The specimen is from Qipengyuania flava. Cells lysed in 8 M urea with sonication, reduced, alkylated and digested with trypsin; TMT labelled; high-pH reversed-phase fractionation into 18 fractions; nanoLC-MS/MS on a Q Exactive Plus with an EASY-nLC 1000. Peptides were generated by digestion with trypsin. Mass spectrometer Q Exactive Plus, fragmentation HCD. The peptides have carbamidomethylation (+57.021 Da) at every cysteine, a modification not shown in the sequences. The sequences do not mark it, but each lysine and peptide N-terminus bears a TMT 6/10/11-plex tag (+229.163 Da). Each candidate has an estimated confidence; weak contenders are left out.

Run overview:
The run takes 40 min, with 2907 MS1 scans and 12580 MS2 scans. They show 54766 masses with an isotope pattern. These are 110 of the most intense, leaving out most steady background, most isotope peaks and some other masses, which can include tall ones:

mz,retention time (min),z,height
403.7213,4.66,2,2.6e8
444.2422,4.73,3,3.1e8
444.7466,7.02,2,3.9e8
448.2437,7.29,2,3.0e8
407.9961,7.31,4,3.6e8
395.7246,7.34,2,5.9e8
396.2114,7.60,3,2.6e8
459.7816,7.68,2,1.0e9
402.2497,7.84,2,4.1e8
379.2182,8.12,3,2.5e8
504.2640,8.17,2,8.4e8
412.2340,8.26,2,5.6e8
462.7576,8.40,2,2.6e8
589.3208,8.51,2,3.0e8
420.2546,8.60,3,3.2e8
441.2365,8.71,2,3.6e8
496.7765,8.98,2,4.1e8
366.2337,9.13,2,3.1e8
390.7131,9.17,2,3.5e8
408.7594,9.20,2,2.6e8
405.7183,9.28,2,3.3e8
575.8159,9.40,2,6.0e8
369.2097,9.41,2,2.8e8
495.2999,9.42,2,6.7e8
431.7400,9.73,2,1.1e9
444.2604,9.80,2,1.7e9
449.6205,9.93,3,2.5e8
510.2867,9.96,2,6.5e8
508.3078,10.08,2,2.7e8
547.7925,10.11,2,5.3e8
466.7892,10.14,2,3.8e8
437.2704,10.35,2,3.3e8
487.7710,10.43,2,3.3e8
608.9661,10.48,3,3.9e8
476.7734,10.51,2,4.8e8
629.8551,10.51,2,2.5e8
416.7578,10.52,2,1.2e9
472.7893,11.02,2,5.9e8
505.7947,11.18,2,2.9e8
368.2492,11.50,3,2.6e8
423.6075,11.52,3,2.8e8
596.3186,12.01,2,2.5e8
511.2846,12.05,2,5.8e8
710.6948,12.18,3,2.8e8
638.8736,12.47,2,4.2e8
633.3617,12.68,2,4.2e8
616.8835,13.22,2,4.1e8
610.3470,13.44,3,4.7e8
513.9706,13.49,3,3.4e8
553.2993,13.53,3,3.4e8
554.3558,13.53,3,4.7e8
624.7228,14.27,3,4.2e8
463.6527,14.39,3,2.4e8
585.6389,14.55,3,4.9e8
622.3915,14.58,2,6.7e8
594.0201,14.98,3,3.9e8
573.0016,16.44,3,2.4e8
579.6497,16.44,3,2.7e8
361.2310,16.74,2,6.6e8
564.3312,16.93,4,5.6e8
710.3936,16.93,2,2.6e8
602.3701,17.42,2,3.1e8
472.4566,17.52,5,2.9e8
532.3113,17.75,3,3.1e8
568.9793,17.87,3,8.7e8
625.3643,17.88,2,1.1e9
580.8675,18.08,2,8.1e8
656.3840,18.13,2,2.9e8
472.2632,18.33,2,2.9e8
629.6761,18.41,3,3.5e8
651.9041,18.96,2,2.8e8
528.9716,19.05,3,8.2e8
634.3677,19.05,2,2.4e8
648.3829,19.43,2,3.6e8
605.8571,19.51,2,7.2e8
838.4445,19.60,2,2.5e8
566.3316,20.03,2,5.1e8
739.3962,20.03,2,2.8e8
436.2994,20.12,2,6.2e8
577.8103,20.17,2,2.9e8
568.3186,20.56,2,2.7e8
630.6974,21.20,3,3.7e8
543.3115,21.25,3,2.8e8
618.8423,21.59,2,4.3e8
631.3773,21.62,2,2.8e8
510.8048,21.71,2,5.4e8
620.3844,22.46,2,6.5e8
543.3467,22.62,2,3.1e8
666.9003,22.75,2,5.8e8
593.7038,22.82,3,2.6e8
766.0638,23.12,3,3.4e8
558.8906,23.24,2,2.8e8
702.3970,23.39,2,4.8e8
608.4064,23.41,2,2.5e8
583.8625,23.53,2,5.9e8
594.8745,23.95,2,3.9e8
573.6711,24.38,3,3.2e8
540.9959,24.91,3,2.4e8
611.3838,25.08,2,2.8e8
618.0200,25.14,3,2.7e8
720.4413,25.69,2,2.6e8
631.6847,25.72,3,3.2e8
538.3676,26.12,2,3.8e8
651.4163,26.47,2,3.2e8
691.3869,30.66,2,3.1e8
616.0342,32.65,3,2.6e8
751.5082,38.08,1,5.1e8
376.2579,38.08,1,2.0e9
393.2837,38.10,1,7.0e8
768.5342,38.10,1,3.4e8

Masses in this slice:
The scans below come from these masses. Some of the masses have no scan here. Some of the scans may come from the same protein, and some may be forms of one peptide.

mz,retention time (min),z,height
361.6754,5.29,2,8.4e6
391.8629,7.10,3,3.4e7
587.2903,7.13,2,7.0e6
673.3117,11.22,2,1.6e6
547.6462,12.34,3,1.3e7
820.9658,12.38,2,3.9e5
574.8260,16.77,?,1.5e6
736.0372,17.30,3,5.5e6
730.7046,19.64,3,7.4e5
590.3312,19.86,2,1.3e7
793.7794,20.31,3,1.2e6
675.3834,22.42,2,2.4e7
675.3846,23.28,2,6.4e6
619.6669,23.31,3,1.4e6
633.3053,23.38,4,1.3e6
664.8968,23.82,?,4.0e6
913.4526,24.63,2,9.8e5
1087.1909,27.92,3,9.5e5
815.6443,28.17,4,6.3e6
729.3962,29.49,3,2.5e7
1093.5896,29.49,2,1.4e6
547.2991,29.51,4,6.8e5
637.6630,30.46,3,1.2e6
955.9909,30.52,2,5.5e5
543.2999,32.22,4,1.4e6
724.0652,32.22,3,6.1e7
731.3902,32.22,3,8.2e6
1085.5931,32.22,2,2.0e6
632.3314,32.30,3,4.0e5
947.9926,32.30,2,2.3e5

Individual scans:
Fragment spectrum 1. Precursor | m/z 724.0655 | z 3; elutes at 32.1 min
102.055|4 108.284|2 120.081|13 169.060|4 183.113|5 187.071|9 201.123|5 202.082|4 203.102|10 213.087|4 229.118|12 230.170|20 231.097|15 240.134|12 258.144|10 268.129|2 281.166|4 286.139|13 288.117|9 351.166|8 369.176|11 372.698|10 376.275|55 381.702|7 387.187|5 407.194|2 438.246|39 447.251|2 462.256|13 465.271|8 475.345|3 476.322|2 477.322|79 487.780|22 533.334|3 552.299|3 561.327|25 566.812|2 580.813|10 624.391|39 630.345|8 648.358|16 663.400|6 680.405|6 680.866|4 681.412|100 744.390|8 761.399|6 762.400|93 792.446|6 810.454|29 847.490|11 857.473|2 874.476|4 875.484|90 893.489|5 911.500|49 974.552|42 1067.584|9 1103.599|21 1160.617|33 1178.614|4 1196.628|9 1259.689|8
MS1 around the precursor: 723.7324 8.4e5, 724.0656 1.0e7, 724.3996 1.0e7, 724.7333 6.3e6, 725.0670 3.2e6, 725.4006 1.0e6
Peak identities: 376.275 [y(1) +K] | 477.322 [y(2) +T] | 624.391 [y(3) +F] | 681.412 [y(4) +G] | 810.454 [y(5) +E] | 911.500 [y(6) +T] | 1067.584 [y(8) +GV] | 1196.628 [y(9) +E] | 462.256 [b(2) +TM] | 561.327 [b(3) +V] | 648.358 [b(4) +S] | 762.400 [b(5) +N] | 875.484 [b(6) +L] | 974.552 [b(7) +V] | 1103.599 [b(8) +E] | 1160.617 [b(9) +G] | 1259.689 [b(10) +V] | 663.400 [y(4)-H2O] | 792.446 [y(5)-H2O] | 893.489 [y(6)-H2O] | 447.251 [y(6)-H2O²⁺] | 1178.614 [y(9)-H2O] | 630.345 [b(4)-H2O] | 744.390 [b(5)-H2O] | 857.473 [b(6)-H2O] | 533.334 [a(3)] | 847.490 [a(6)] | 169.060 [int(EG-H2O)] | 183.113 [int(VT-H2O)] | 187.071 [int(EG)] | 201.123 [int(VT)] | 202.082 [int(SN)] | 203.102 [int(TE-CO)] | 213.087 [int(TE-H2O)] | 229.118 [int(VE)] | 231.097 [int(TE)] | 240.134 [int(GVT-H2O)] | 258.144 [int(GVT)] | 268.129 [int(VEG-H2O)] | 286.139 [int(VEG)] | 288.117 [int(TEG)] | 387.187 [int(EGVT)] | 102.055 [Imm-E] | 120.081 [Imm-F] | 230.170 [intact tag]
Best match: TMVSNLVEGVTEGFTK
Confidence in the match: 0.99
Could also be: none
Source protein: Large ribosomal subunit protein uL6 (rplF, A0A222ETZ5, Qipengyuania flava)

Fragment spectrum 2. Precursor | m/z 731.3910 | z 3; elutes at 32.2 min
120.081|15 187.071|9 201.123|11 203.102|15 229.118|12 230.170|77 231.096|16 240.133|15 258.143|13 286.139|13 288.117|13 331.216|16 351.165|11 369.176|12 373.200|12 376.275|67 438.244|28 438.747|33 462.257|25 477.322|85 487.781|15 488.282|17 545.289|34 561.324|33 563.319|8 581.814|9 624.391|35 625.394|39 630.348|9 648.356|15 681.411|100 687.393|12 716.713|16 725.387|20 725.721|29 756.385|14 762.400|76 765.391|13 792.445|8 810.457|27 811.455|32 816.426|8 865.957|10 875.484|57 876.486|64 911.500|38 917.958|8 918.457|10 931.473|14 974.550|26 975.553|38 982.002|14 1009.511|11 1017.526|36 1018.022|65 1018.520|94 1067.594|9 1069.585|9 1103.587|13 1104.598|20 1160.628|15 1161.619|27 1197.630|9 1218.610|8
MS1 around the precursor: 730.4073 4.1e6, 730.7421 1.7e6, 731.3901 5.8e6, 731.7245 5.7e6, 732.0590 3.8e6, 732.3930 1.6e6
Peak identities: none
Best match: unknown

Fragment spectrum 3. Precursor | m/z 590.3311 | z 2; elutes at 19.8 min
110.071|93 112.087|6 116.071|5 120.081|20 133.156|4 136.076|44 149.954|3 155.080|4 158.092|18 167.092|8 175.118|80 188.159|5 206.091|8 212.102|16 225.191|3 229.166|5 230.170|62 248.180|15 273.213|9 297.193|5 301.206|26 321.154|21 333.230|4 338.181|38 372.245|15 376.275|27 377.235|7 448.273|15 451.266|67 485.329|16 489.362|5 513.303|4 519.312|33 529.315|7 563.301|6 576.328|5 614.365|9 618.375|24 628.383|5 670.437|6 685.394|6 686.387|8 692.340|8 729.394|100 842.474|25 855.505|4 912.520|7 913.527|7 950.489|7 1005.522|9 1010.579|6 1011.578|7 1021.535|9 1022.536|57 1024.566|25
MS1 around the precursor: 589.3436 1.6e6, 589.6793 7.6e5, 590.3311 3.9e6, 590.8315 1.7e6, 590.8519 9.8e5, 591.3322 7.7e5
Peak identities: 175.118 [y(1) +R] | 338.181 [y(2) +Y] | 451.266 [y(3) +I] | 301.206 [b(1) +A] | 372.245 [b(2) +A] | 485.329 [b(3) +L] | 614.365 [b(4) +E] | 729.394 [b(5) +D] | 842.474 [b(6) +I] | 158.092 [y(1)-NH3] | 321.154 [y(2)-NH3] | 273.213 [a(1)] | 112.087 [Imm-R-NH3] | 136.076 [Imm-Y] | 230.170 [intact tag]
Best match: AALEDIYR
Confidence in the match: 0.99
Could also be: none
Source protein: Sigma-70 family RNA polymerase sigma factor (D0Y83_06595, A0A5P6NAJ9, Qipengyuania flava)

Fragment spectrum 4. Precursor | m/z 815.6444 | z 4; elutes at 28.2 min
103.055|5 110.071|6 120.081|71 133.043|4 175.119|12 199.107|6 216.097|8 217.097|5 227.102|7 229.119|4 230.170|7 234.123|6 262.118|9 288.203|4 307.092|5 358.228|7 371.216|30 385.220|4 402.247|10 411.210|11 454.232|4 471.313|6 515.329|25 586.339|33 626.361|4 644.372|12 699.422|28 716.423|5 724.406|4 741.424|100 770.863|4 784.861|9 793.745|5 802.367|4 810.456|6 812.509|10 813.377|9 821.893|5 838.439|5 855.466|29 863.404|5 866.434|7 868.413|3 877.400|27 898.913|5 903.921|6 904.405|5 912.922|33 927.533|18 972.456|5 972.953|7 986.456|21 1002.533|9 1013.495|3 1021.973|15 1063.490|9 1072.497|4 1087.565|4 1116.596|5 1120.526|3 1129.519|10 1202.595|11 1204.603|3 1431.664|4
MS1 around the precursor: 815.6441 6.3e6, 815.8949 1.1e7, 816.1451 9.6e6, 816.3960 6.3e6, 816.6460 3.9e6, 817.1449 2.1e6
Peak identities: 175.119 [y(1) +R] | 288.203 [y(2) +I] | 402.247 [y(3) +N] | 515.329 [y(4) +I] | 644.372 [y(5) +E] | 741.424 [y(6) +P] | 371.216 [y(6)²⁺] | 855.466 [y(7) +N] | 1002.533 [y(8) +F] | 358.228 [b(1) +Q] | 471.313 [b(2) +L] | 586.339 [b(3) +D] | 699.422 [b(4) +I] | 812.509 [b(5) +L] | 927.533 [b(6) +D] | 1087.565 [b(7) +C] | 1202.595 [b(8) +N(+0.98)] | 1431.664 [b(11) +GGD] | 784.861 [b(12)²⁺ +H] | 813.377 [b(13)²⁺ +G] | 877.400 [b(14)²⁺ +Q] | 912.922 [b(15)²⁺ +A] | 986.456 [b(16)²⁺ +F] | 1021.973 [b(17)²⁺ +A] | 1072.497 [b(18)²⁺ +T] | 1129.519 [b(19)²⁺ +N] | 385.220 [y(3)-NH3] | 626.361 [y(5)-H2O] | 838.439 [y(7)-NH3] | 903.921 [b(15)-H2O²⁺] | 904.405 [b(15)-NH3²⁺] | 1063.490 [b(18)-H2O²⁺] | 199.107 [int(PE-CO)] | 216.097 [int(TN)] | 227.102 [int(PE)] | 229.119 [int(LD)] | 234.123 [int(NF-CO)] | 262.118 [int(NF)] | 454.232 [int(NPEI)] | 110.071 [Imm-H] | 120.081 [Imm-F] | 133.043 [Imm-C(cam)] | 230.170 [intact tag]
Best match: QLDILDCN(+0.98)GGDHGQAFATNFNPEINIR
Confidence in the match: 0.98
Could also be: none
Source protein: Saccharopine dehydrogenase (lys1, A0A3T1CK58, Qipengyuania flava)

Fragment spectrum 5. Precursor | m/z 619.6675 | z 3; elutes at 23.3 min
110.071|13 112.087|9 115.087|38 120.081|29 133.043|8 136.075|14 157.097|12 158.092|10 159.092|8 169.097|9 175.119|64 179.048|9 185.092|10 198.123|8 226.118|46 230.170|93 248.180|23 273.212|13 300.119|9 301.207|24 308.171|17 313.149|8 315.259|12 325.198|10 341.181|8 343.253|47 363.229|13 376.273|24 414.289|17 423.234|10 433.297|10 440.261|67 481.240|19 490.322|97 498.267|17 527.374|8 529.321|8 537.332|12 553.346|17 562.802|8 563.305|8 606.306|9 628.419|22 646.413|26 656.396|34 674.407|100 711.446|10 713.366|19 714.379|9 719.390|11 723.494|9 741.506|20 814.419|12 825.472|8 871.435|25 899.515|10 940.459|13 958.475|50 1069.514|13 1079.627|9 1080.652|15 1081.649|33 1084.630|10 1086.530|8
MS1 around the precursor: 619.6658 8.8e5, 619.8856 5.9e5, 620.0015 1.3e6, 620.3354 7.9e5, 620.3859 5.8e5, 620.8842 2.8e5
Peak identities: 440.261 [y(4)] | 553.346 [y(5) +L] | 713.366 [y(6) +C] | 814.419 [y(7) +T] | 871.435 [y(8) +G] | 958.475 [y(9) +S] | 1086.530 [y(10) +Q] | 343.253 [b(1) +L] | 490.322 [b(2) +F] | 674.407 [b(4) +PS] | 899.515 [b(6) +PQ] | 325.198 [y(3)-H2O] | 423.234 [y(4)-NH3] | 940.459 [y(9)-H2O] | 1069.514 [y(10)-NH3] | 656.396 [b(4)-H2O] | 315.259 [a(1)] | 646.413 [a(4)] | 157.097 [int(PS-CO)] | 169.097 [int(PA)] | 185.092 [int(PS)] | 198.123 [int(PQ-CO)] | 226.118 [int(PQ)] | 313.149 [int(SPQ)] | 112.087 [Imm-R-NH3] | 120.081 [Imm-F] | 133.043 [Imm-C(cam)] | 230.170 [intact tag]
Best match: LFPSPQSGTCLPARP
Confidence in the match: 0.99
Could also be: none
Source protein: Cell wall hydrolase (D0Y83_13230, A0A5P6NFS4, Qipengyuania flava)
Probable second peptide in the scan: ALLTLPPER (2+, m/z 619.89): 175.119 [y(1)] | 414.289 [b(2)] | 498.267 [y(4)] | 527.374 [b(3)] | 628.419 [b(4)] | 741.506 [b(5)]

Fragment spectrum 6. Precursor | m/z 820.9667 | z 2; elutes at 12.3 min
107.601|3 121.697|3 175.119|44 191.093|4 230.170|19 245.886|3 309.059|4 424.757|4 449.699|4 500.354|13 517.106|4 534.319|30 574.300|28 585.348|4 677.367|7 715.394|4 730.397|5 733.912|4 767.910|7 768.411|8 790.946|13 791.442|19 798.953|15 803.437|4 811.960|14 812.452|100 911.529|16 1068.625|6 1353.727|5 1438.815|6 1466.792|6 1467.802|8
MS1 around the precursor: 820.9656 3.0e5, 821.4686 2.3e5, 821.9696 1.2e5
Peak identities: 175.119 [y(1) +R] | 500.354 [y(4) +VLI] | 911.529 [y(8)] | 534.319 [y(9)²⁺ +R] | 574.300 [b(3) +QTD] | 730.397 [b(4) +R] | 1353.727 [b(10)] | 677.367 [b(10)²⁺] | 1466.792 [b(11) +I] | 733.912 [b(11)²⁺] | 1438.815 [a(11)] | 811.960 [parent-H2O²⁺] | 812.452 [parent-NH3²⁺] | 230.170 [intact tag] | 1467.802 [b(11)+i]
Best match: QTDRPQGEVLIR
Confidence in the match: 0.90
Could also be: none
Source protein: NADPH:quinone oxidoreductase family protein (D0Y83_12235, A0A5P6NFJ4, Qipengyuania flava)

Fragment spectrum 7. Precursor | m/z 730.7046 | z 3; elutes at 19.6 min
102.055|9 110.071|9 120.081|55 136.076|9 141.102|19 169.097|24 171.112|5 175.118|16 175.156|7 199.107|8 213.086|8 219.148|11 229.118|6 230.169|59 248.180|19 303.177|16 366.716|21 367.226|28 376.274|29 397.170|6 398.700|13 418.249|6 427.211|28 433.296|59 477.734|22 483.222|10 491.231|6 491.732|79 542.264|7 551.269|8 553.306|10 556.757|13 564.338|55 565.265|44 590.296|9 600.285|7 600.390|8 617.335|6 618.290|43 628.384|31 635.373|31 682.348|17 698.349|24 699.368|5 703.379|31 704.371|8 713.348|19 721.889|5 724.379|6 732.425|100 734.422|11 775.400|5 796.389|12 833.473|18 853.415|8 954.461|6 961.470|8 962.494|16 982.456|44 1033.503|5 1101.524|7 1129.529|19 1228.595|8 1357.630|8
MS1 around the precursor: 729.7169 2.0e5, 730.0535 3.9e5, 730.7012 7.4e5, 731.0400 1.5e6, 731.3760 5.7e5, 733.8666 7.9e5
Peak identities: 376.274 [y(1) +K] | 433.296 [y(2) +G] | 564.338 [y(3) +M] | 635.373 [y(4) +A] | 732.425 [y(5) +P] | 366.716 [y(5)²⁺] | 833.473 [y(6) +T] | 367.226 [b(1) +H] | 553.306 [b(2) +W] | 682.348 [b(3) +E] | 796.389 [b(4) +N] | 398.700 [b(4)²⁺] | 853.415 [b(5) +G] | 427.211 [b(5)²⁺] | 982.456 [b(6) +E] | 491.732 [b(6)²⁺] | 1129.529 [b(7) +F] | 565.265 [b(7)²⁺] | 1228.595 [b(8) +V] | 1357.630 [b(9) +E] | 483.222 [b(6)-NH3²⁺] | 556.757 [b(7)-NH3²⁺] | 954.461 [a(6)] | 1101.524 [a(7)] | 141.102 [int(PA-CO)] | 169.097 [int(PA)] | 171.112 [int(TP-CO)] | 199.107 [int(TP)] | 229.118 [int(VE)] | 102.055 [Imm-E] | 110.071 [Imm-H] | 120.081 [Imm-F] | 230.169 [intact tag]
Best match: HWENGEFVETPAMGK
Confidence in the match: 0.99
Could also be: none
Source protein: Saccharopine dehydrogenase (lys1, A0A3T1CK58, Qipengyuania flava)

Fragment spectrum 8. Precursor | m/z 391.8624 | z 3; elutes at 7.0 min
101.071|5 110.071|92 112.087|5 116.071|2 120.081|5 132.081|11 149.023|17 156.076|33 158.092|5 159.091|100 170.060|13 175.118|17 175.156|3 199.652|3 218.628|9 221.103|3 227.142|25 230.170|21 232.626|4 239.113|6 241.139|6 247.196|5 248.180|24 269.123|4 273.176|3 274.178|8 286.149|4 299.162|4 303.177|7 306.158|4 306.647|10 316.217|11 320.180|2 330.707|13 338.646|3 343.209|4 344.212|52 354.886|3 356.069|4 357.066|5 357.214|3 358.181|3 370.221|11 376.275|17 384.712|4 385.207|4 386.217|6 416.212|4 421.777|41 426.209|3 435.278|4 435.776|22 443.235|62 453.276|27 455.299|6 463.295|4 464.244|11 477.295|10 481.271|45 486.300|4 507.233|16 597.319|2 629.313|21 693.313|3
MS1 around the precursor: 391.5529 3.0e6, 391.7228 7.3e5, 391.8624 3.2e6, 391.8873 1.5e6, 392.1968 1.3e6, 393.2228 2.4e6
Peak identities: 175.118 [y(1) +R] | 303.177 [y(2) +Q] | 507.233 [y(4) +GM(+15.99)] | 693.313 [y(5) +W] | 344.212 [b(1) +N] | 481.271 [b(2) +H] | 241.139 [b(2)²⁺] | 158.092 [y(1)-NH3] | 286.149 [y(2)-NH3] | 443.235 [y(4)-CH4SO] | 629.313 [y(5)-CH4SO] | 338.646 [y(5)-NH3²⁺] | 464.244 [b(2)-NH3] | 232.626 [b(2)-NH3²⁺] | 316.217 [a(1)] | 453.276 [a(2)] | 101.071 [Imm-Q] | 110.071 [Imm-H] | 112.087 [Imm-R-NH3] | 159.091 [Imm-W] | 230.170 [intact tag]
Best match: NHWGM(+15.99)QR
Confidence in the match: 0.98
Could also be: none
Source protein: Large ribosomal subunit protein uL6 (rplF, A0A222ETZ5, Qipengyuania flava)

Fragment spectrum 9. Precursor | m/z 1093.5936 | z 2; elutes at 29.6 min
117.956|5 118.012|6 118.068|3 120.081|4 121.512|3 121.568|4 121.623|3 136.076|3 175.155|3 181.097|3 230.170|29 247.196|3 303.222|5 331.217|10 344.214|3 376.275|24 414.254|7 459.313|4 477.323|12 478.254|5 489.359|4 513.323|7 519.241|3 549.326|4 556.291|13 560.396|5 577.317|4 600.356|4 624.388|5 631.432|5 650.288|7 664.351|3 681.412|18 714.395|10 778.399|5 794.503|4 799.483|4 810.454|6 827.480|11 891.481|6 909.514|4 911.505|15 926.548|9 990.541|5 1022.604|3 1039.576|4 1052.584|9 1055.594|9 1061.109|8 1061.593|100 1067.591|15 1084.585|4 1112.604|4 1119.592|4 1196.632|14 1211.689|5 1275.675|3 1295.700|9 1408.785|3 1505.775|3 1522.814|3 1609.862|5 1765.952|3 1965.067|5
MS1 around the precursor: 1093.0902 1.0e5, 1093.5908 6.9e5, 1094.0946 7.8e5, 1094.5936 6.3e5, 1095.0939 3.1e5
Against scan 1, the neutral mass is about 16.00 Da heavier. The peaks in common include scan 1's y(1), y(2), y(3), y(4), y(5), y(6), y(8) and y(9). Shifted by that mass: that scan's b(2) to 478.254, b(3) to 577.317, b(4) to 664.351, b(5) to 778.399, b(6) to 891.481.
Peak identities: 376.275 [y(1) +K] | 477.323 [y(2) +T] | 624.388 [y(3) +F] | 681.412 [y(4) +G] | 810.454 [y(5) +E] | 911.505 [y(6) +T] | 1067.591 [y(8) +GV] | 1196.632 [y(9) +E] | 1295.700 [y(10) +V] | 1408.785 [y(11) +L] | 1522.814 [y(12) +N] | 1609.862 [y(13) +S] | 331.217 [b(1) +T] | 478.254 [b(2) +M(+15.99)] | 577.317 [b(3) +V] | 664.351 [b(4) +S] | 778.399 [b(5) +N] | 891.481 [b(6) +L] | 990.541 [b(7) +V] | 1119.592 [b(8) +E] | 1275.675 [b(10) +GV] | 1505.775 [b(12) +TE] | 459.313 [y(2)-H2O] | 414.254 [b(2)-CH4SO] | 513.323 [b(3)-CH4SO] | 600.356 [b(4)-CH4SO] | 714.395 [b(5)-CH4SO] | 827.480 [b(6)-CH4SO] | 926.548 [b(7)-CH4SO] | 1055.594 [b(8)-CH4SO] | 1211.689 [b(10)-CH4SO] | 303.222 [a(1)] | 549.326 [a(3)] | 1061.593 [parent-CH4SO²⁺] | 1084.585 [parent-H2O²⁺] | 120.081 [Imm-F] | 230.170 [intact tag]
Best match: TM(+15.99)VSNLVEGVTEGFTK
Confidence in the match: 0.99
Could also be: none
Source protein: Large ribosomal subunit protein uL6 (rplF, A0A222ETZ5, Qipengyuania flava)

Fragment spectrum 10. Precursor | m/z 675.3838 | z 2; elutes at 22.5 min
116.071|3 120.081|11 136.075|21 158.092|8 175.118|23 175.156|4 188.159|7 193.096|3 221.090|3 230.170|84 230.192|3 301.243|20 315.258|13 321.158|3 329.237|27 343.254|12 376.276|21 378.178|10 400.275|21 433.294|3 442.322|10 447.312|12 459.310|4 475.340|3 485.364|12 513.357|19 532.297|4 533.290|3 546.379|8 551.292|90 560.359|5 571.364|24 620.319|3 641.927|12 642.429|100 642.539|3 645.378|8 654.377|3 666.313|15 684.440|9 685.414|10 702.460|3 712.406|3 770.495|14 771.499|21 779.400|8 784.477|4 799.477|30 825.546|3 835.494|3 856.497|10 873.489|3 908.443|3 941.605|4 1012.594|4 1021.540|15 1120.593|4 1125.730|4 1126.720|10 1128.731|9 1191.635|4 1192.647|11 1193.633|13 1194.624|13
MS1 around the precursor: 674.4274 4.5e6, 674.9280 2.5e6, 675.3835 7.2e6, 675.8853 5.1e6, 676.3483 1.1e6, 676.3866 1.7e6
Peak identities: 175.118 [y(1) +R] | 551.292 [y(5)] | 666.313 [y(6) +N(+0.98)] | 779.400 [y(7) +I] | 908.443 [y(8) +E] | 1021.540 [y(9) +L] | 329.237 [b(1) +V] | 442.322 [b(2) +L] | 571.364 [b(3) +E] | 684.440 [b(4) +I] | 799.477 [b(5) +N(+0.98)] | 856.497 [b(6) +G] | 1012.594 [b(8) +VG] | 158.092 [y(1)-NH3] | 321.158 [y(2)-NH3] | 378.178 [y(3)-NH3] | 301.243 [a(1)] | 136.075 [Imm-Y] | 230.170 [intact tag]
Best match: VLEIN(+0.98)GVGYR
Confidence in the match: 0.99
Could also be: none
Source protein: Large ribosomal subunit protein uL6 (rplF, A0A222ETZ5, Qipengyuania flava)

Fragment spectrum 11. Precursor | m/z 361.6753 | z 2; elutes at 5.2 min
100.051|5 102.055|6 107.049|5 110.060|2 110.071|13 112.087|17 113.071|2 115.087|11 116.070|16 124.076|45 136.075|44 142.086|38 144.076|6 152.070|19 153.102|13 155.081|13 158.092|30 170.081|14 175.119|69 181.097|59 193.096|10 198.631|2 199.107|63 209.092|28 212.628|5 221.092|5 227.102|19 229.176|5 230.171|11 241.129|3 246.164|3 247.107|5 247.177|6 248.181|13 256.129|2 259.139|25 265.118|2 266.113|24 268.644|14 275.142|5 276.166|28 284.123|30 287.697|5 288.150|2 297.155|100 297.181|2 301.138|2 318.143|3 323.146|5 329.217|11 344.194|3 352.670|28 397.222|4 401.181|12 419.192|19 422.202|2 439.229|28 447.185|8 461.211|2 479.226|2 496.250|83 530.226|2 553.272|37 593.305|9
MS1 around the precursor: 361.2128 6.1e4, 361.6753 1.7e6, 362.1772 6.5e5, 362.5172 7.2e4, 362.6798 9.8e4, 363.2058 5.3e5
Peak identities: none
Best match: unknown

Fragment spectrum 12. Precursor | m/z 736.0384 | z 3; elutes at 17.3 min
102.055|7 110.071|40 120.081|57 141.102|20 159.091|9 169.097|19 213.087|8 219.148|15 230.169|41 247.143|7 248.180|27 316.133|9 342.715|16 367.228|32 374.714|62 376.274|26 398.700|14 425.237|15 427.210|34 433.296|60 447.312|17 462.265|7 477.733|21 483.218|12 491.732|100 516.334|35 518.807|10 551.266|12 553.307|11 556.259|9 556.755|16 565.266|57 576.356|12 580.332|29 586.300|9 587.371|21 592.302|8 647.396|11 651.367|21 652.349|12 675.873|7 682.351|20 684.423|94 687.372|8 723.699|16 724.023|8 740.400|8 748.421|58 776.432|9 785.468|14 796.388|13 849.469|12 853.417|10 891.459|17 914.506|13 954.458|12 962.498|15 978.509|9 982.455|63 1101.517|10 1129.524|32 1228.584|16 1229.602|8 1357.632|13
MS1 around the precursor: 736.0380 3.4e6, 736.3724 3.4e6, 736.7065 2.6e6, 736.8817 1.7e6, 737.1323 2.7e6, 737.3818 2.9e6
Relative to scan 7, the neutral mass is about 16.00 Da heavier. Shared peaks include scan 7's b(6), b(6)²⁺, b(7), b(7)²⁺, b(8), b(9), y(1) and y(2). Shifted by that mass, divided by the ion's charge: that scan's y(3) to 580.332, y(4) to 651.367, y(5) to 748.421, y(5)²⁺ to 374.714, y(6) to 849.469.
Peak identities: 376.274 [y(1) +K] | 433.296 [y(2) +G] | 580.332 [y(3) +M(+15.99)] | 651.367 [y(4) +A] | 748.421 [y(5) +P] | 374.714 [y(5)²⁺] | 849.469 [y(6) +T] | 425.237 [y(6)²⁺] | 978.509 [y(7) +E] | 367.228 [b(1) +H] | 553.307 [b(2) +W] | 682.351 [b(3) +E] | 796.388 [b(4) +N] | 398.700 [b(4)²⁺] | 853.417 [b(5) +G] | 427.210 [b(5)²⁺] | 982.455 [b(6) +E] | 491.732 [b(6)²⁺] | 1129.524 [b(7) +F] | 565.266 [b(7)²⁺] | 1228.584 [b(8) +V] | 1357.632 [b(9) +E] | 516.334 [y(3)-CH4SO] | 587.371 [y(4)-CH4SO] | 684.423 [y(5)-CH4SO] | 342.715 [y(5)-CH4SO²⁺] | 785.468 [y(6)-CH4SO] | 914.506 [y(7)-CH4SO] | 483.218 [b(6)-NH3²⁺] | 556.259 [b(7)-H2O²⁺] | 556.755 [b(7)-NH3²⁺] | 954.458 [a(6)] | 141.102 [int(PA-CO)] | 169.097 [int(PA)] | 219.148 [int(FV-CO)] | 247.143 [int(FV)] | 316.133 [int(PAM(+15.99))] | 102.055 [Imm-E] | 110.071 [Imm-H] | 120.081 [Imm-F] | 159.091 [Imm-W] | 230.169 [intact tag]
Best match: HWENGEFVETPAM(+15.99)GK
Confidence in the match: 0.99
Could also be: none
Source protein: Saccharopine dehydrogenase (lys1, A0A3T1CK58, Qipengyuania flava)

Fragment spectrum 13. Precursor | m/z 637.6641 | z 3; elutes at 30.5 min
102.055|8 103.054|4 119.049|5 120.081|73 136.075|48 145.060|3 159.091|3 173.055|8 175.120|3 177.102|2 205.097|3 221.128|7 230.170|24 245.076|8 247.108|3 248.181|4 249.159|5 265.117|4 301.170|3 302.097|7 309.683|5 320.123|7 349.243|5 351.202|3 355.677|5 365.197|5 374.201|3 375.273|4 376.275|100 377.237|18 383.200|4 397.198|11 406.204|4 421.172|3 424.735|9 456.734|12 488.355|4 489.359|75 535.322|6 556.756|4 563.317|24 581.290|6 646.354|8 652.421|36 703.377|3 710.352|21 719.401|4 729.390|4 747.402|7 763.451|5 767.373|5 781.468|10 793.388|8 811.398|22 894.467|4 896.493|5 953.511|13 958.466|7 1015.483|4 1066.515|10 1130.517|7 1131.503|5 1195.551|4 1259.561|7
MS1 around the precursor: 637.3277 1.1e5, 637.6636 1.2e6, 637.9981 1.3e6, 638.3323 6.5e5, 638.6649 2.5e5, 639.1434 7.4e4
Peak identities: 376.275 [y(1) +K] | 489.359 [y(2) +I] | 652.421 [y(3) +Y] | 781.468 [y(4) +E] | 896.493 [y(5) +D] | 953.511 [y(6) +G] | 377.237 [b(1) +F] | 563.317 [b(2) +W] | 710.352 [b(3) +M(+15.99)] | 811.398 [b(4) +T] | 958.466 [b(5) +F] | 1015.483 [b(6) +G] | 1130.517 [b(7) +D] | 1259.561 [b(8) +E] | 763.451 [y(4)-H2O] | 646.354 [b(3)-CH4SO] | 747.402 [b(4)-CH4SO] | 793.388 [b(4)-H2O] | 894.467 [b(5)-CH4SO] | 1066.515 [b(7)-CH4SO] | 1195.551 [b(8)-CH4SO] | 349.243 [a(1)] | 535.322 [a(2)] | 145.060 [int(GD-CO)] | 173.055 [int(GD)] | 177.102 [int(FG-CO)] | 205.097 [int(FG)] | 245.076 [int(DE)] | 302.097 [int(GDE)] | 320.123 [int(FGD)] | 421.172 [int(TFGD)] | 102.055 [Imm-E] | 120.081 [Imm-F] | 136.075 [Imm-Y] | 159.091 [Imm-W] | 230.170 [intact tag]
Best match: FWM(+15.99)TFGDEYIK
Confidence in the match: 0.99
Could also be: none
Source protein: Saccharopine dehydrogenase (lys1, A0A3T1CK58, Qipengyuania flava)

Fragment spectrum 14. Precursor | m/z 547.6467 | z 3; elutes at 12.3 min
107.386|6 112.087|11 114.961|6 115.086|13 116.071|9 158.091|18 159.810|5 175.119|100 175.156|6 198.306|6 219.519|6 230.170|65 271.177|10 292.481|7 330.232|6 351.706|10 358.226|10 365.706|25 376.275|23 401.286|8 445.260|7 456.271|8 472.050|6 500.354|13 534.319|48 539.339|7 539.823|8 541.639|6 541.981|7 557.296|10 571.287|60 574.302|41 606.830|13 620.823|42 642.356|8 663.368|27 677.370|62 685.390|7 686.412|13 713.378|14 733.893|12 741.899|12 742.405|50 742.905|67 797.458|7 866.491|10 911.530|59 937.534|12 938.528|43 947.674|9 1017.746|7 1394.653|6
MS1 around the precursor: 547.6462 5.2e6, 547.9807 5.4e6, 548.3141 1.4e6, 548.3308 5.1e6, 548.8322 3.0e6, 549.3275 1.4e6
Same neutral mass as scan 6, in a different charge state and at about the same time. Shared peaks include that scan's b(3), b(10)²⁺, y(1), y(4), y(8) and y(9)²⁺.
Peak identities: 175.119 [y(1) +R] | 401.286 [y(3) +LI] | 500.354 [y(4) +V] | 686.412 [y(6) +GE] | 911.530 [y(8) +PQ] | 456.271 [y(8)²⁺] | 534.319 [y(9)²⁺ +R] | 642.356 [y(11)²⁺ +TD] | 358.226 [b(1) +Q] | 574.302 [b(3) +TD] | 365.706 [b(4)²⁺ +R] | 571.287 [b(8)²⁺] | 620.823 [b(9)²⁺ +V] | 677.370 [b(10)²⁺ +L] | 158.091 [y(1)-NH3] | 271.177 [y(2)-NH3] | 797.458 [y(7)-NH3] | 713.378 [b(4)-NH3] | 330.232 [a(1)] | 541.639 [parent-H2O³⁺] | 112.087 [Imm-R-NH3] | 230.170 [intact tag]
Best match: QTDRPQGEVLIR
Confidence in the match: 0.99
Could also be: none
Source protein: NADPH:quinone oxidoreductase family protein (D0Y83_12235, A0A5P6NFJ4, Qipengyuania flava)

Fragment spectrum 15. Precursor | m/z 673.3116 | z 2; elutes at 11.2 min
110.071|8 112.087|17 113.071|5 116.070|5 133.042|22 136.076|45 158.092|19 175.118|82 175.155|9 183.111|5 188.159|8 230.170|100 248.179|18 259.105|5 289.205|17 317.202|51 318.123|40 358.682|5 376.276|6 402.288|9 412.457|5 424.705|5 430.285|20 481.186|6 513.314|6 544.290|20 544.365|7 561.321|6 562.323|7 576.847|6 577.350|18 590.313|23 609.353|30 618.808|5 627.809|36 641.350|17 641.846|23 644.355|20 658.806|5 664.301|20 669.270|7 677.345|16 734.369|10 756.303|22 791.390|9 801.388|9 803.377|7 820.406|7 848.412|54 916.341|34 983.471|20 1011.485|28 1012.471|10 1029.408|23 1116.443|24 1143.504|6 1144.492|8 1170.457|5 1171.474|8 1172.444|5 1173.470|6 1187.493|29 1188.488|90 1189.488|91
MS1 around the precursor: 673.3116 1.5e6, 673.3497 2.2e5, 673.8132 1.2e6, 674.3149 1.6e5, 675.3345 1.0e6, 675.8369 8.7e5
Peak identities: 175.118 [y(1) +R] | 669.270 [y(6)] | 756.303 [y(7) +S] | 916.341 [y(8) +C] | 1029.408 [y(9) +L] | 317.202 [b(1) +S] | 430.285 [b(2) +L] | 590.313 [b(3) +C] | 677.345 [b(4) +S] | 734.369 [b(5) +G] | 791.390 [b(6) +G] | 848.412 [b(7) +G] | 1011.485 [b(8) +Y] | 158.092 [y(1)-NH3] | 318.123 [y(2)-NH3] | 481.186 [y(3)-NH3] | 289.205 [a(1)] | 402.288 [a(2)] | 562.323 [a(3)] | 664.301 [parent-H2O²⁺] | 259.105 [int(SGGG)] | 112.087 [Imm-R-NH3] | 133.042 [Imm-C(cam)] | 136.076 [Imm-Y] | 230.170 [intact tag]
Best match: SLCSGGGYCR
Confidence in the match: 0.99
Could also be: none
Source protein: Cell wall hydrolase (D0Y83_13230, A0A5P6NFS4, Qipengyuania flava)

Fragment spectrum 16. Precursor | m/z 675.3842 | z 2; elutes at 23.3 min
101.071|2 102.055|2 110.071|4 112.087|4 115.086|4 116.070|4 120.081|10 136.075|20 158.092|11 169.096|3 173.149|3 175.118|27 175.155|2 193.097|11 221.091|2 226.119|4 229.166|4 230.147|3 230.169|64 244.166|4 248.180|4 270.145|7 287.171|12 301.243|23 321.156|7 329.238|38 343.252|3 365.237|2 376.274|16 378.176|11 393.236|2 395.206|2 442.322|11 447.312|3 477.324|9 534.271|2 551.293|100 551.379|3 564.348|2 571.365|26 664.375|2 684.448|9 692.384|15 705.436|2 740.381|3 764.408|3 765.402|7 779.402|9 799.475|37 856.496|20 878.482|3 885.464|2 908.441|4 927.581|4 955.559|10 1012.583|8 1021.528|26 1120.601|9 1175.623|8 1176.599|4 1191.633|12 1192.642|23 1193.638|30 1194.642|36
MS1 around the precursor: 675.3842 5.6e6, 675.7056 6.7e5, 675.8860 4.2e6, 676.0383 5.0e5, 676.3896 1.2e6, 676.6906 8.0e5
Same precursor as scan 10. Shared peaks include scan 10's b(5), b(6), b(8), y(1), y(5), y(7), y(8) and y(9).
Peak identities: 175.118 [y(1) +R] | 395.206 [y(3) +GY] | 551.293 [y(5) +GV] | 779.402 [y(7) +IN(+0.98)] | 908.441 [y(8) +E] | 1021.528 [y(9) +L] | 329.238 [b(1) +V] | 442.322 [b(2) +L] | 571.365 [b(3) +E] | 684.448 [b(4) +I] | 799.475 [b(5) +N(+0.98)] | 856.496 [b(6) +G] | 955.559 [b(7) +V] | 1012.583 [b(8) +G] | 158.092 [y(1)-NH3] | 321.156 [y(2)-NH3] | 378.176 [y(3)-NH3] | 534.271 [y(5)-NH3] | 301.243 [a(1)] | 193.097 [int(GY-CO)] | 221.091 [int(GY)] | 102.055 [Imm-E] | 112.087 [Imm-R-NH3] | 136.075 [Imm-Y] | 230.169 [intact tag]
Best match: VLEIN(+0.98)GVGYR
Confidence in the match: 0.99
Could also be: none
Source protein: Large ribosomal subunit protein uL6 (rplF, A0A222ETZ5, Qipengyuania flava)

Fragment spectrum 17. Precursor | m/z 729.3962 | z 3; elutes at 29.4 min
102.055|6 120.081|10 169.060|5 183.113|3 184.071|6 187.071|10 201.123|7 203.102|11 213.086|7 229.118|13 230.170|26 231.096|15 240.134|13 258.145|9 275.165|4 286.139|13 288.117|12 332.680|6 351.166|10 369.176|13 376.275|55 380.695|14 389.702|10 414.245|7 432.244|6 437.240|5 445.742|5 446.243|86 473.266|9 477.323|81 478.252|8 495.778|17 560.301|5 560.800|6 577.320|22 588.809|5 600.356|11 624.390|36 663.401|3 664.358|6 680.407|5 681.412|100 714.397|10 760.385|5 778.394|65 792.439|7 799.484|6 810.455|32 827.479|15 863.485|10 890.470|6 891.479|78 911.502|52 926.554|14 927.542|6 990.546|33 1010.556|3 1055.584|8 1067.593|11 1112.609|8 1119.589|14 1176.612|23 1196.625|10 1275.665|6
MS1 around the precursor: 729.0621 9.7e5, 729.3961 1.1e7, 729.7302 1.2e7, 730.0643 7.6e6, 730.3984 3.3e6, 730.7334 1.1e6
The same neutral mass as scan 9, at another charge and at about the same time. Shared peaks include scan 9's y(1), y(2), y(3), y(4), y(5), y(6), y(8) and y(9).
Peak identities: 376.275 [y(1) +K] | 477.323 [y(2) +T] | 624.390 [y(3) +F] | 681.412 [y(4) +G] | 810.455 [y(5) +E] | 911.502 [y(6) +T] | 1067.593 [y(8) +GV] | 1196.625 [y(9) +E] | 478.252 [b(2) +TM(+15.99)] | 577.320 [b(3) +V] | 664.358 [b(4) +S] | 778.394 [b(5) +N] | 891.479 [b(6) +L] | 990.546 [b(7) +V] | 1119.589 [b(8) +E] | 1176.612 [b(9) +G] | 663.401 [y(4)-H2O] | 792.439 [y(5)-H2O] | 600.356 [b(4)-CH4SO] | 714.397 [b(5)-CH4SO] | 760.385 [b(5)-H2O] | 827.479 [b(6)-CH4SO] | 926.554 [b(7)-CH4SO] | 1055.584 [b(8)-CH4SO] | 1112.609 [b(9)-CH4SO] | 863.485 [a(6)] | 169.060 [int(EG-H2O)] | 183.113 [int(VT-H2O)] | 187.071 [int(EG)] | 201.123 [int(VT)] | 203.102 [int(TE-CO)] | 213.086 [int(TE-H2O)] | 229.118 [int(VE)] | 231.096 [int(TE)] | 240.134 [int(GVT-H2O)] | 258.145 [int(GVT)] | 286.139 [int(VEG)] | 288.117 [int(TEG)] | 102.055 [Imm-E] | 120.081 [Imm-F] | 230.170 [intact tag]
Best match: TM(+15.99)VSNLVEGVTEGFTK
Confidence in the match: 0.99
Could also be: none
Source protein: Large ribosomal subunit protein uL6 (rplF, A0A222ETZ5, Qipengyuania flava)

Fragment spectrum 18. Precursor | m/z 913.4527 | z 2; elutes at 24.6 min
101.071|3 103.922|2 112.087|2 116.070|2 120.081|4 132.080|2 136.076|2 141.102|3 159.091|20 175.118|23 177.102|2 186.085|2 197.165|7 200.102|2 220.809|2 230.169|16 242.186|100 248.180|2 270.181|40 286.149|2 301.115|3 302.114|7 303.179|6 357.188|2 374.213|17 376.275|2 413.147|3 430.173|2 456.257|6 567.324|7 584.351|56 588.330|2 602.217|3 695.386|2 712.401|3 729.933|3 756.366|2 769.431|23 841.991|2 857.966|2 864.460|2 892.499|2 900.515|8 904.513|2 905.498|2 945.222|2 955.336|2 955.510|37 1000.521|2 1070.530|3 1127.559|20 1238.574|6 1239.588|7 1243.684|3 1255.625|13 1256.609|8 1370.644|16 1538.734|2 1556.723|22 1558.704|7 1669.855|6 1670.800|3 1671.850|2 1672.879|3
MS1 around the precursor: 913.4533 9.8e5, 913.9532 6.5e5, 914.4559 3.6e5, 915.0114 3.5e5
Peak identities: none
Best match: unknown

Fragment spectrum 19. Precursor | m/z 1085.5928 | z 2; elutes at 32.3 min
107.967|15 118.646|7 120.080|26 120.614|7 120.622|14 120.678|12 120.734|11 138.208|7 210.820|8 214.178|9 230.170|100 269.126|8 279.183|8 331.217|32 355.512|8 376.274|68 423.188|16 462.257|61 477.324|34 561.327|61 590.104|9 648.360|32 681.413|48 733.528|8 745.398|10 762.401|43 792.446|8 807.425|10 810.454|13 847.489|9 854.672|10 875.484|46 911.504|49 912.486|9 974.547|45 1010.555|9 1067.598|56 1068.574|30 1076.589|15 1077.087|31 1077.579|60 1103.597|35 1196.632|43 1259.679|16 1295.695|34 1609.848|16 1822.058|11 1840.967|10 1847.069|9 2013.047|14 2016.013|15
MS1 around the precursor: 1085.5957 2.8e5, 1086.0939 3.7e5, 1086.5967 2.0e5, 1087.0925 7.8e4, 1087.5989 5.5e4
Same neutral mass as scan 1, in a different charge state and at about the same time. The peaks in common include scan 1's b(10), y(1), y(2), y(4), y(5), y(6), y(8) and y(9).
Peak identities: 376.274 [y(1) +K] | 477.324 [y(2) +T] | 681.413 [y(4) +GF] | 810.454 [y(5) +E] | 911.504 [y(6) +T] | 1067.598 [y(8) +GV] | 1196.632 [y(9) +E] | 1295.695 [y(10) +V] | 1609.848 [y(13) +SNL] | 331.217 [b(1) +T] | 462.257 [b(2) +M] | 561.327 [b(3) +V] | 648.360 [b(4) +S] | 762.401 [b(5) +N] | 875.484 [b(6) +L] | 974.547 [b(7) +V] | 1103.597 [b(8) +E] | 1259.679 [b(10) +GV] | 792.446 [y(5)-H2O] | 847.489 [a(6)] | 1076.589 [parent-H2O²⁺] | 1077.087 [parent-NH3²⁺] | 120.080 [Imm-F] | 230.170 [intact tag]
Best match: TMVSNLVEGVTEGFTK
Confidence in the match: 0.99
Could also be: none
Source protein: Large ribosomal subunit protein uL6 (rplF, A0A222ETZ5, Qipengyuania flava)

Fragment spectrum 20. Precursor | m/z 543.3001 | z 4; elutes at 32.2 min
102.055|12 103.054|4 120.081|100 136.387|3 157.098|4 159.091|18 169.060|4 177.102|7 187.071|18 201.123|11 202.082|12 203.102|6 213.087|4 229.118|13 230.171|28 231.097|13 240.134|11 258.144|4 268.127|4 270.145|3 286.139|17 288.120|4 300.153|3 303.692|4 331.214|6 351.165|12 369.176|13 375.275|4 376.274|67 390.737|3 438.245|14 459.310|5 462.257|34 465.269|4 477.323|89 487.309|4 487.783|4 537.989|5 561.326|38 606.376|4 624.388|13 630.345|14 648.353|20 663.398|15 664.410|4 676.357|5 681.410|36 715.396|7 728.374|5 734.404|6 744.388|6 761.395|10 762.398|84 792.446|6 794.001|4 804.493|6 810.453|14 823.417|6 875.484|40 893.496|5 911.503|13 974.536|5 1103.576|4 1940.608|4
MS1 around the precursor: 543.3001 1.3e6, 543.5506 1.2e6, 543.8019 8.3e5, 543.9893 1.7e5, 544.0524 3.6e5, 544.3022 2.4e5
Same neutral mass as scan 19, in a different charge state and at about the same time. Recurring here: scan 19's b(6), b(7), b(8), y(1), y(2), y(4), y(5) and y(6).
Peak identities: 376.274 [y(1) +K] | 477.323 [y(2) +T] | 624.388 [y(3) +F] | 681.410 [y(4) +G] | 810.453 [y(5) +E] | 911.503 [y(6) +T] | 331.214 [b(1) +T] | 462.257 [b(2) +M] | 561.326 [b(3) +V] | 648.353 [b(4) +S] | 762.398 [b(5) +N] | 875.484 [b(6) +L] | 974.536 [b(7) +V] | 1103.576 [b(8) +E] | 459.310 [y(2)-H2O] | 606.376 [y(3)-H2O] | 303.692 [y(3)-H2O²⁺] | 663.398 [y(4)-H2O] | 792.446 [y(5)-H2O] | 893.496 [y(6)-H2O] | 630.345 [b(4)-H2O] | 744.388 [b(5)-H2O] | 734.404 [a(5)] | 157.098 [int(GV)] | 169.060 [int(EG-H2O)] | 187.071 [int(EG)] | 201.123 [int(VT)] | 202.082 [int(SN)] | 203.102 [int(TE-CO)] | 213.087 [int(TE-H2O)] | 229.118 [int(VE)] | 231.097 [int(TE)] | 240.134 [int(GVT-H2O)] | 258.144 [int(GVT)] | 268.127 [int(VEG-H2O)] | 286.139 [int(VEG)] | 288.120 [int(TEG)] | 102.055 [Imm-E] | 120.081 [Imm-F] | 230.171 [intact tag]
Best match: TMVSNLVEGVTEGFTK
Confidence in the match: 0.99
Could also be: none
Source protein: Large ribosomal subunit protein uL6 (rplF, A0A222ETZ5, Qipengyuania flava)

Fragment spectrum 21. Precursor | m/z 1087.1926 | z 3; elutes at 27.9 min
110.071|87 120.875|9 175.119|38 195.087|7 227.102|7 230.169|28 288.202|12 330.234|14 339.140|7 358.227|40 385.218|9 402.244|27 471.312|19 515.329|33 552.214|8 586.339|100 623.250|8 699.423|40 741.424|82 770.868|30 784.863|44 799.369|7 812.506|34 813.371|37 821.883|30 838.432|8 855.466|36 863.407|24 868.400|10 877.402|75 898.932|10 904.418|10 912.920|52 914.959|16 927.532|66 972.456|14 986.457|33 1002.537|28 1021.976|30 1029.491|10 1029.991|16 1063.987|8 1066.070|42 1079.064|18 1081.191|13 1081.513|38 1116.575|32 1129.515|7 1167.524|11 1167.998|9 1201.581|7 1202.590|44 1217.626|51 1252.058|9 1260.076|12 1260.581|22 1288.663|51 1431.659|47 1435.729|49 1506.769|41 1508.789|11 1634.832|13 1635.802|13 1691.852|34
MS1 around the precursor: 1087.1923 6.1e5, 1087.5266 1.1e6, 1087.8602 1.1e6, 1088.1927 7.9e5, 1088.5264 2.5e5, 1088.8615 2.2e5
Same neutral mass as scan 4, at another charge and at about the same time. Shared peaks include scan 4's b(19)²⁺, y(1), y(2), y(3), y(4), y(6), y(7) and y(8).
Peak identities: 175.119 [y(1) +R] | 288.202 [y(2) +I] | 402.244 [y(3) +N] | 515.329 [y(4) +I] | 741.424 [y(6) +PE] | 855.466 [y(7) +N] | 1002.537 [y(8) +F] | 1116.575 [y(9) +N] | 1217.626 [y(10) +T] | 1288.663 [y(11) +A] | 1435.729 [y(12) +F] | 1506.769 [y(13) +A] | 1634.832 [y(14) +Q] | 1691.852 [y(15) +G] | 914.959 [y(16)²⁺ +H] | 1029.491 [y(19)²⁺ +GGD] | 358.227 [b(1) +Q] | 471.312 [b(2) +L] | 586.339 [b(3) +D] | 699.423 [b(4) +I] | 812.506 [b(5) +L] | 927.532 [b(6) +D] | 1202.590 [b(8) +CN(+0.98)] | 1431.659 [b(11) +GGD] | 784.863 [b(12)²⁺ +H] | 813.371 [b(13)²⁺ +G] | 877.402 [b(14)²⁺ +Q] | 912.920 [b(15)²⁺ +A] | 986.457 [b(16)²⁺ +F] | 1021.976 [b(17)²⁺ +A] | 1129.515 [b(19)²⁺ +TN] | 1260.076 [b(21)²⁺ +FN] | 385.218 [y(3)-NH3] | 868.400 [b(14)-H2O²⁺] | 1063.987 [b(18)-NH3²⁺] | 330.234 [a(1)] | 1081.191 [parent-H2O³⁺] | 1081.513 [parent-NH3³⁺] | 195.087 [int(HG)] | 227.102 [int(PE)] | 110.071 [Imm-H] | 230.169 [intact tag] | 1029.991 [y(19)²⁺+i] | 1260.581 [b(21)²⁺+i]
Best match: QLDILDCN(+0.98)GGDHGQAFATNFNPEINIR
Confidence in the match: 0.99
Could also be: none
Source protein: Saccharopine dehydrogenase (lys1, A0A3T1CK58, Qipengyuania flava)

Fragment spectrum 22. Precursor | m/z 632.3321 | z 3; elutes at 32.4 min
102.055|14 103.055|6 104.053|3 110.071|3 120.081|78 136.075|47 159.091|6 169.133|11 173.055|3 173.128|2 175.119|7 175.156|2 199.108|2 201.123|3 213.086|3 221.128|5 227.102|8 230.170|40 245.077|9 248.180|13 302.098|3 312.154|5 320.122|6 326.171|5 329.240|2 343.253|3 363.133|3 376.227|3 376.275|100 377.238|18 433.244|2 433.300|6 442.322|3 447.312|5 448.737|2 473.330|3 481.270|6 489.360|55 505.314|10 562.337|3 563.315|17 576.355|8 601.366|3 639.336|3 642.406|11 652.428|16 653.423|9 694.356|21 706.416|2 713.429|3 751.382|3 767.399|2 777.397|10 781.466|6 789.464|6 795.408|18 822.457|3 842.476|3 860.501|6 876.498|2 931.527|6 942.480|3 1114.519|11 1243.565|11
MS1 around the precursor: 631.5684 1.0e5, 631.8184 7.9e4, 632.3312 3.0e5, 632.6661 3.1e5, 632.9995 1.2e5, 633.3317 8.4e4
Compared with scan 13, the neutral mass is about 16.00 Da lighter. Shared peaks include scan 13's b(1), b(2), y(1), y(2), y(3) and y(4). Moved by the same mass: scan 13's b(3) to 694.356, b(4) to 795.408, b(5) to 942.480, b(7) to 1114.519, b(8) to 1243.565.
Peak identities: 376.275 [y(1) +K] | 489.360 [y(2) +I] | 652.428 [y(3) +Y] | 781.466 [y(4) +E] | 377.238 [b(1) +F] | 563.315 [b(2) +W] | 694.356 [b(3) +M] | 795.408 [b(4) +T] | 942.480 [b(5) +F] | 1114.519 [b(7) +GD] | 1243.565 [b(8) +E] | 777.397 [b(4)-H2O] | 173.055 [int(GD)] | 245.077 [int(DE)] | 302.098 [int(GDE)] | 320.122 [int(FGD)] | 102.055 [Imm-E] | 104.053 [Imm-M] | 120.081 [Imm-F] | 136.075 [Imm-Y] | 159.091 [Imm-W] | 230.170 [intact tag]
Best match: FWMTFGDEYIK
Confidence in the match: 0.99
Could also be: none
Source protein: Saccharopine dehydrogenase (lys1, A0A3T1CK58, Qipengyuania flava)

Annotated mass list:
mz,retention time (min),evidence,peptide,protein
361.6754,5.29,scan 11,not assigned,-
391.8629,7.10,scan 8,NHWGM(+15.99)QR,rplF
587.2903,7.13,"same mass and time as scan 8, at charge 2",NHWGM(+15.99)QR,rplF
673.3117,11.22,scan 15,SLCSGGGYCR,Cell wall hydrolase (A0A5P6NFS4)
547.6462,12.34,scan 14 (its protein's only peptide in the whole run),QTDRPQGEVLIR,NADPH:quinone oxidoreductase family protein (A0A5P6NFJ4) (rests on one peptide)
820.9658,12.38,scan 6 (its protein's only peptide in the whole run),QTDRPQGEVLIR,NADPH:quinone oxidoreductase family protein (A0A5P6NFJ4) (rests on one peptide)
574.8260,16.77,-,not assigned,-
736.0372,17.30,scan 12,HWENGEFVETPAM(+15.99)GK,lys1
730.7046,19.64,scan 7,HWENGEFVETPAMGK,lys1
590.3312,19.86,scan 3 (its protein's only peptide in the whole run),AALEDIYR,Sigma-70 family RNA polymerase sigma factor (A0A5P6NAJ9) (rests on one peptide)
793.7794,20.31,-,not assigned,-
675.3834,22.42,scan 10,VLEIN(+0.98)GVGYR,rplF
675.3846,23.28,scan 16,VLEIN(+0.98)GVGYR,rplF
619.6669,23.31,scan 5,LFPSPQSGTCLPARP,Cell wall hydrolase (A0A5P6NFS4)
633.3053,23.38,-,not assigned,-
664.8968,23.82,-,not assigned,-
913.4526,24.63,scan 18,not assigned,-
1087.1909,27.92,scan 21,QLDILDCN(+0.98)GGDHGQAFATNFNPEINIR,lys1
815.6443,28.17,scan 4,QLDILDCN(+0.98)GGDHGQAFATNFNPEINIR,lys1
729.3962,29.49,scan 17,TM(+15.99)VSNLVEGVTEGFTK,rplF
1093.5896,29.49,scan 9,TM(+15.99)VSNLVEGVTEGFTK,rplF
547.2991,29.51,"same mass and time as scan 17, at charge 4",TM(+15.99)VSNLVEGVTEGFTK,rplF
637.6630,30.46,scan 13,FWM(+15.99)TFGDEYIK,lys1
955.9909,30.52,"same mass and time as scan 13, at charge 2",FWM(+15.99)TFGDEYIK,lys1
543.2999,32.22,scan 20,TMVSNLVEGVTEGFTK,rplF
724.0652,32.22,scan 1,TMVSNLVEGVTEGFTK,rplF
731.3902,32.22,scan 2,not assigned,-
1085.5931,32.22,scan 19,TMVSNLVEGVTEGFTK,rplF
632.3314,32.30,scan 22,FWMTFGDEYIK,lys1
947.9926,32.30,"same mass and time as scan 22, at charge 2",FWMTFGDEYIK,lys1

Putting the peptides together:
- Scans 1, 8, 9, 10, 16, 17, 19 and 20: 3 peptides of Large ribosomal subunit protein uL6 (rplF, A0A222ETZ5, Qipengyuania flava). These scans cover residues 63-95 of its 177 residues.
- Scans 4, 7, 12, 13, 21 and 22: 3 peptides of Saccharopine dehydrogenase (lys1, A0A3T1CK58, Qipengyuania flava). These scans cover residues 164-190, 198-212 and 249-259 of its 403 residues.
- Scans 5 and 15: 2 peptides of Cell wall hydrolase (D0Y83_13230, A0A5P6NFS4, Qipengyuania flava). These scans cover residues 298-307 and 352-366 of its 366 residues.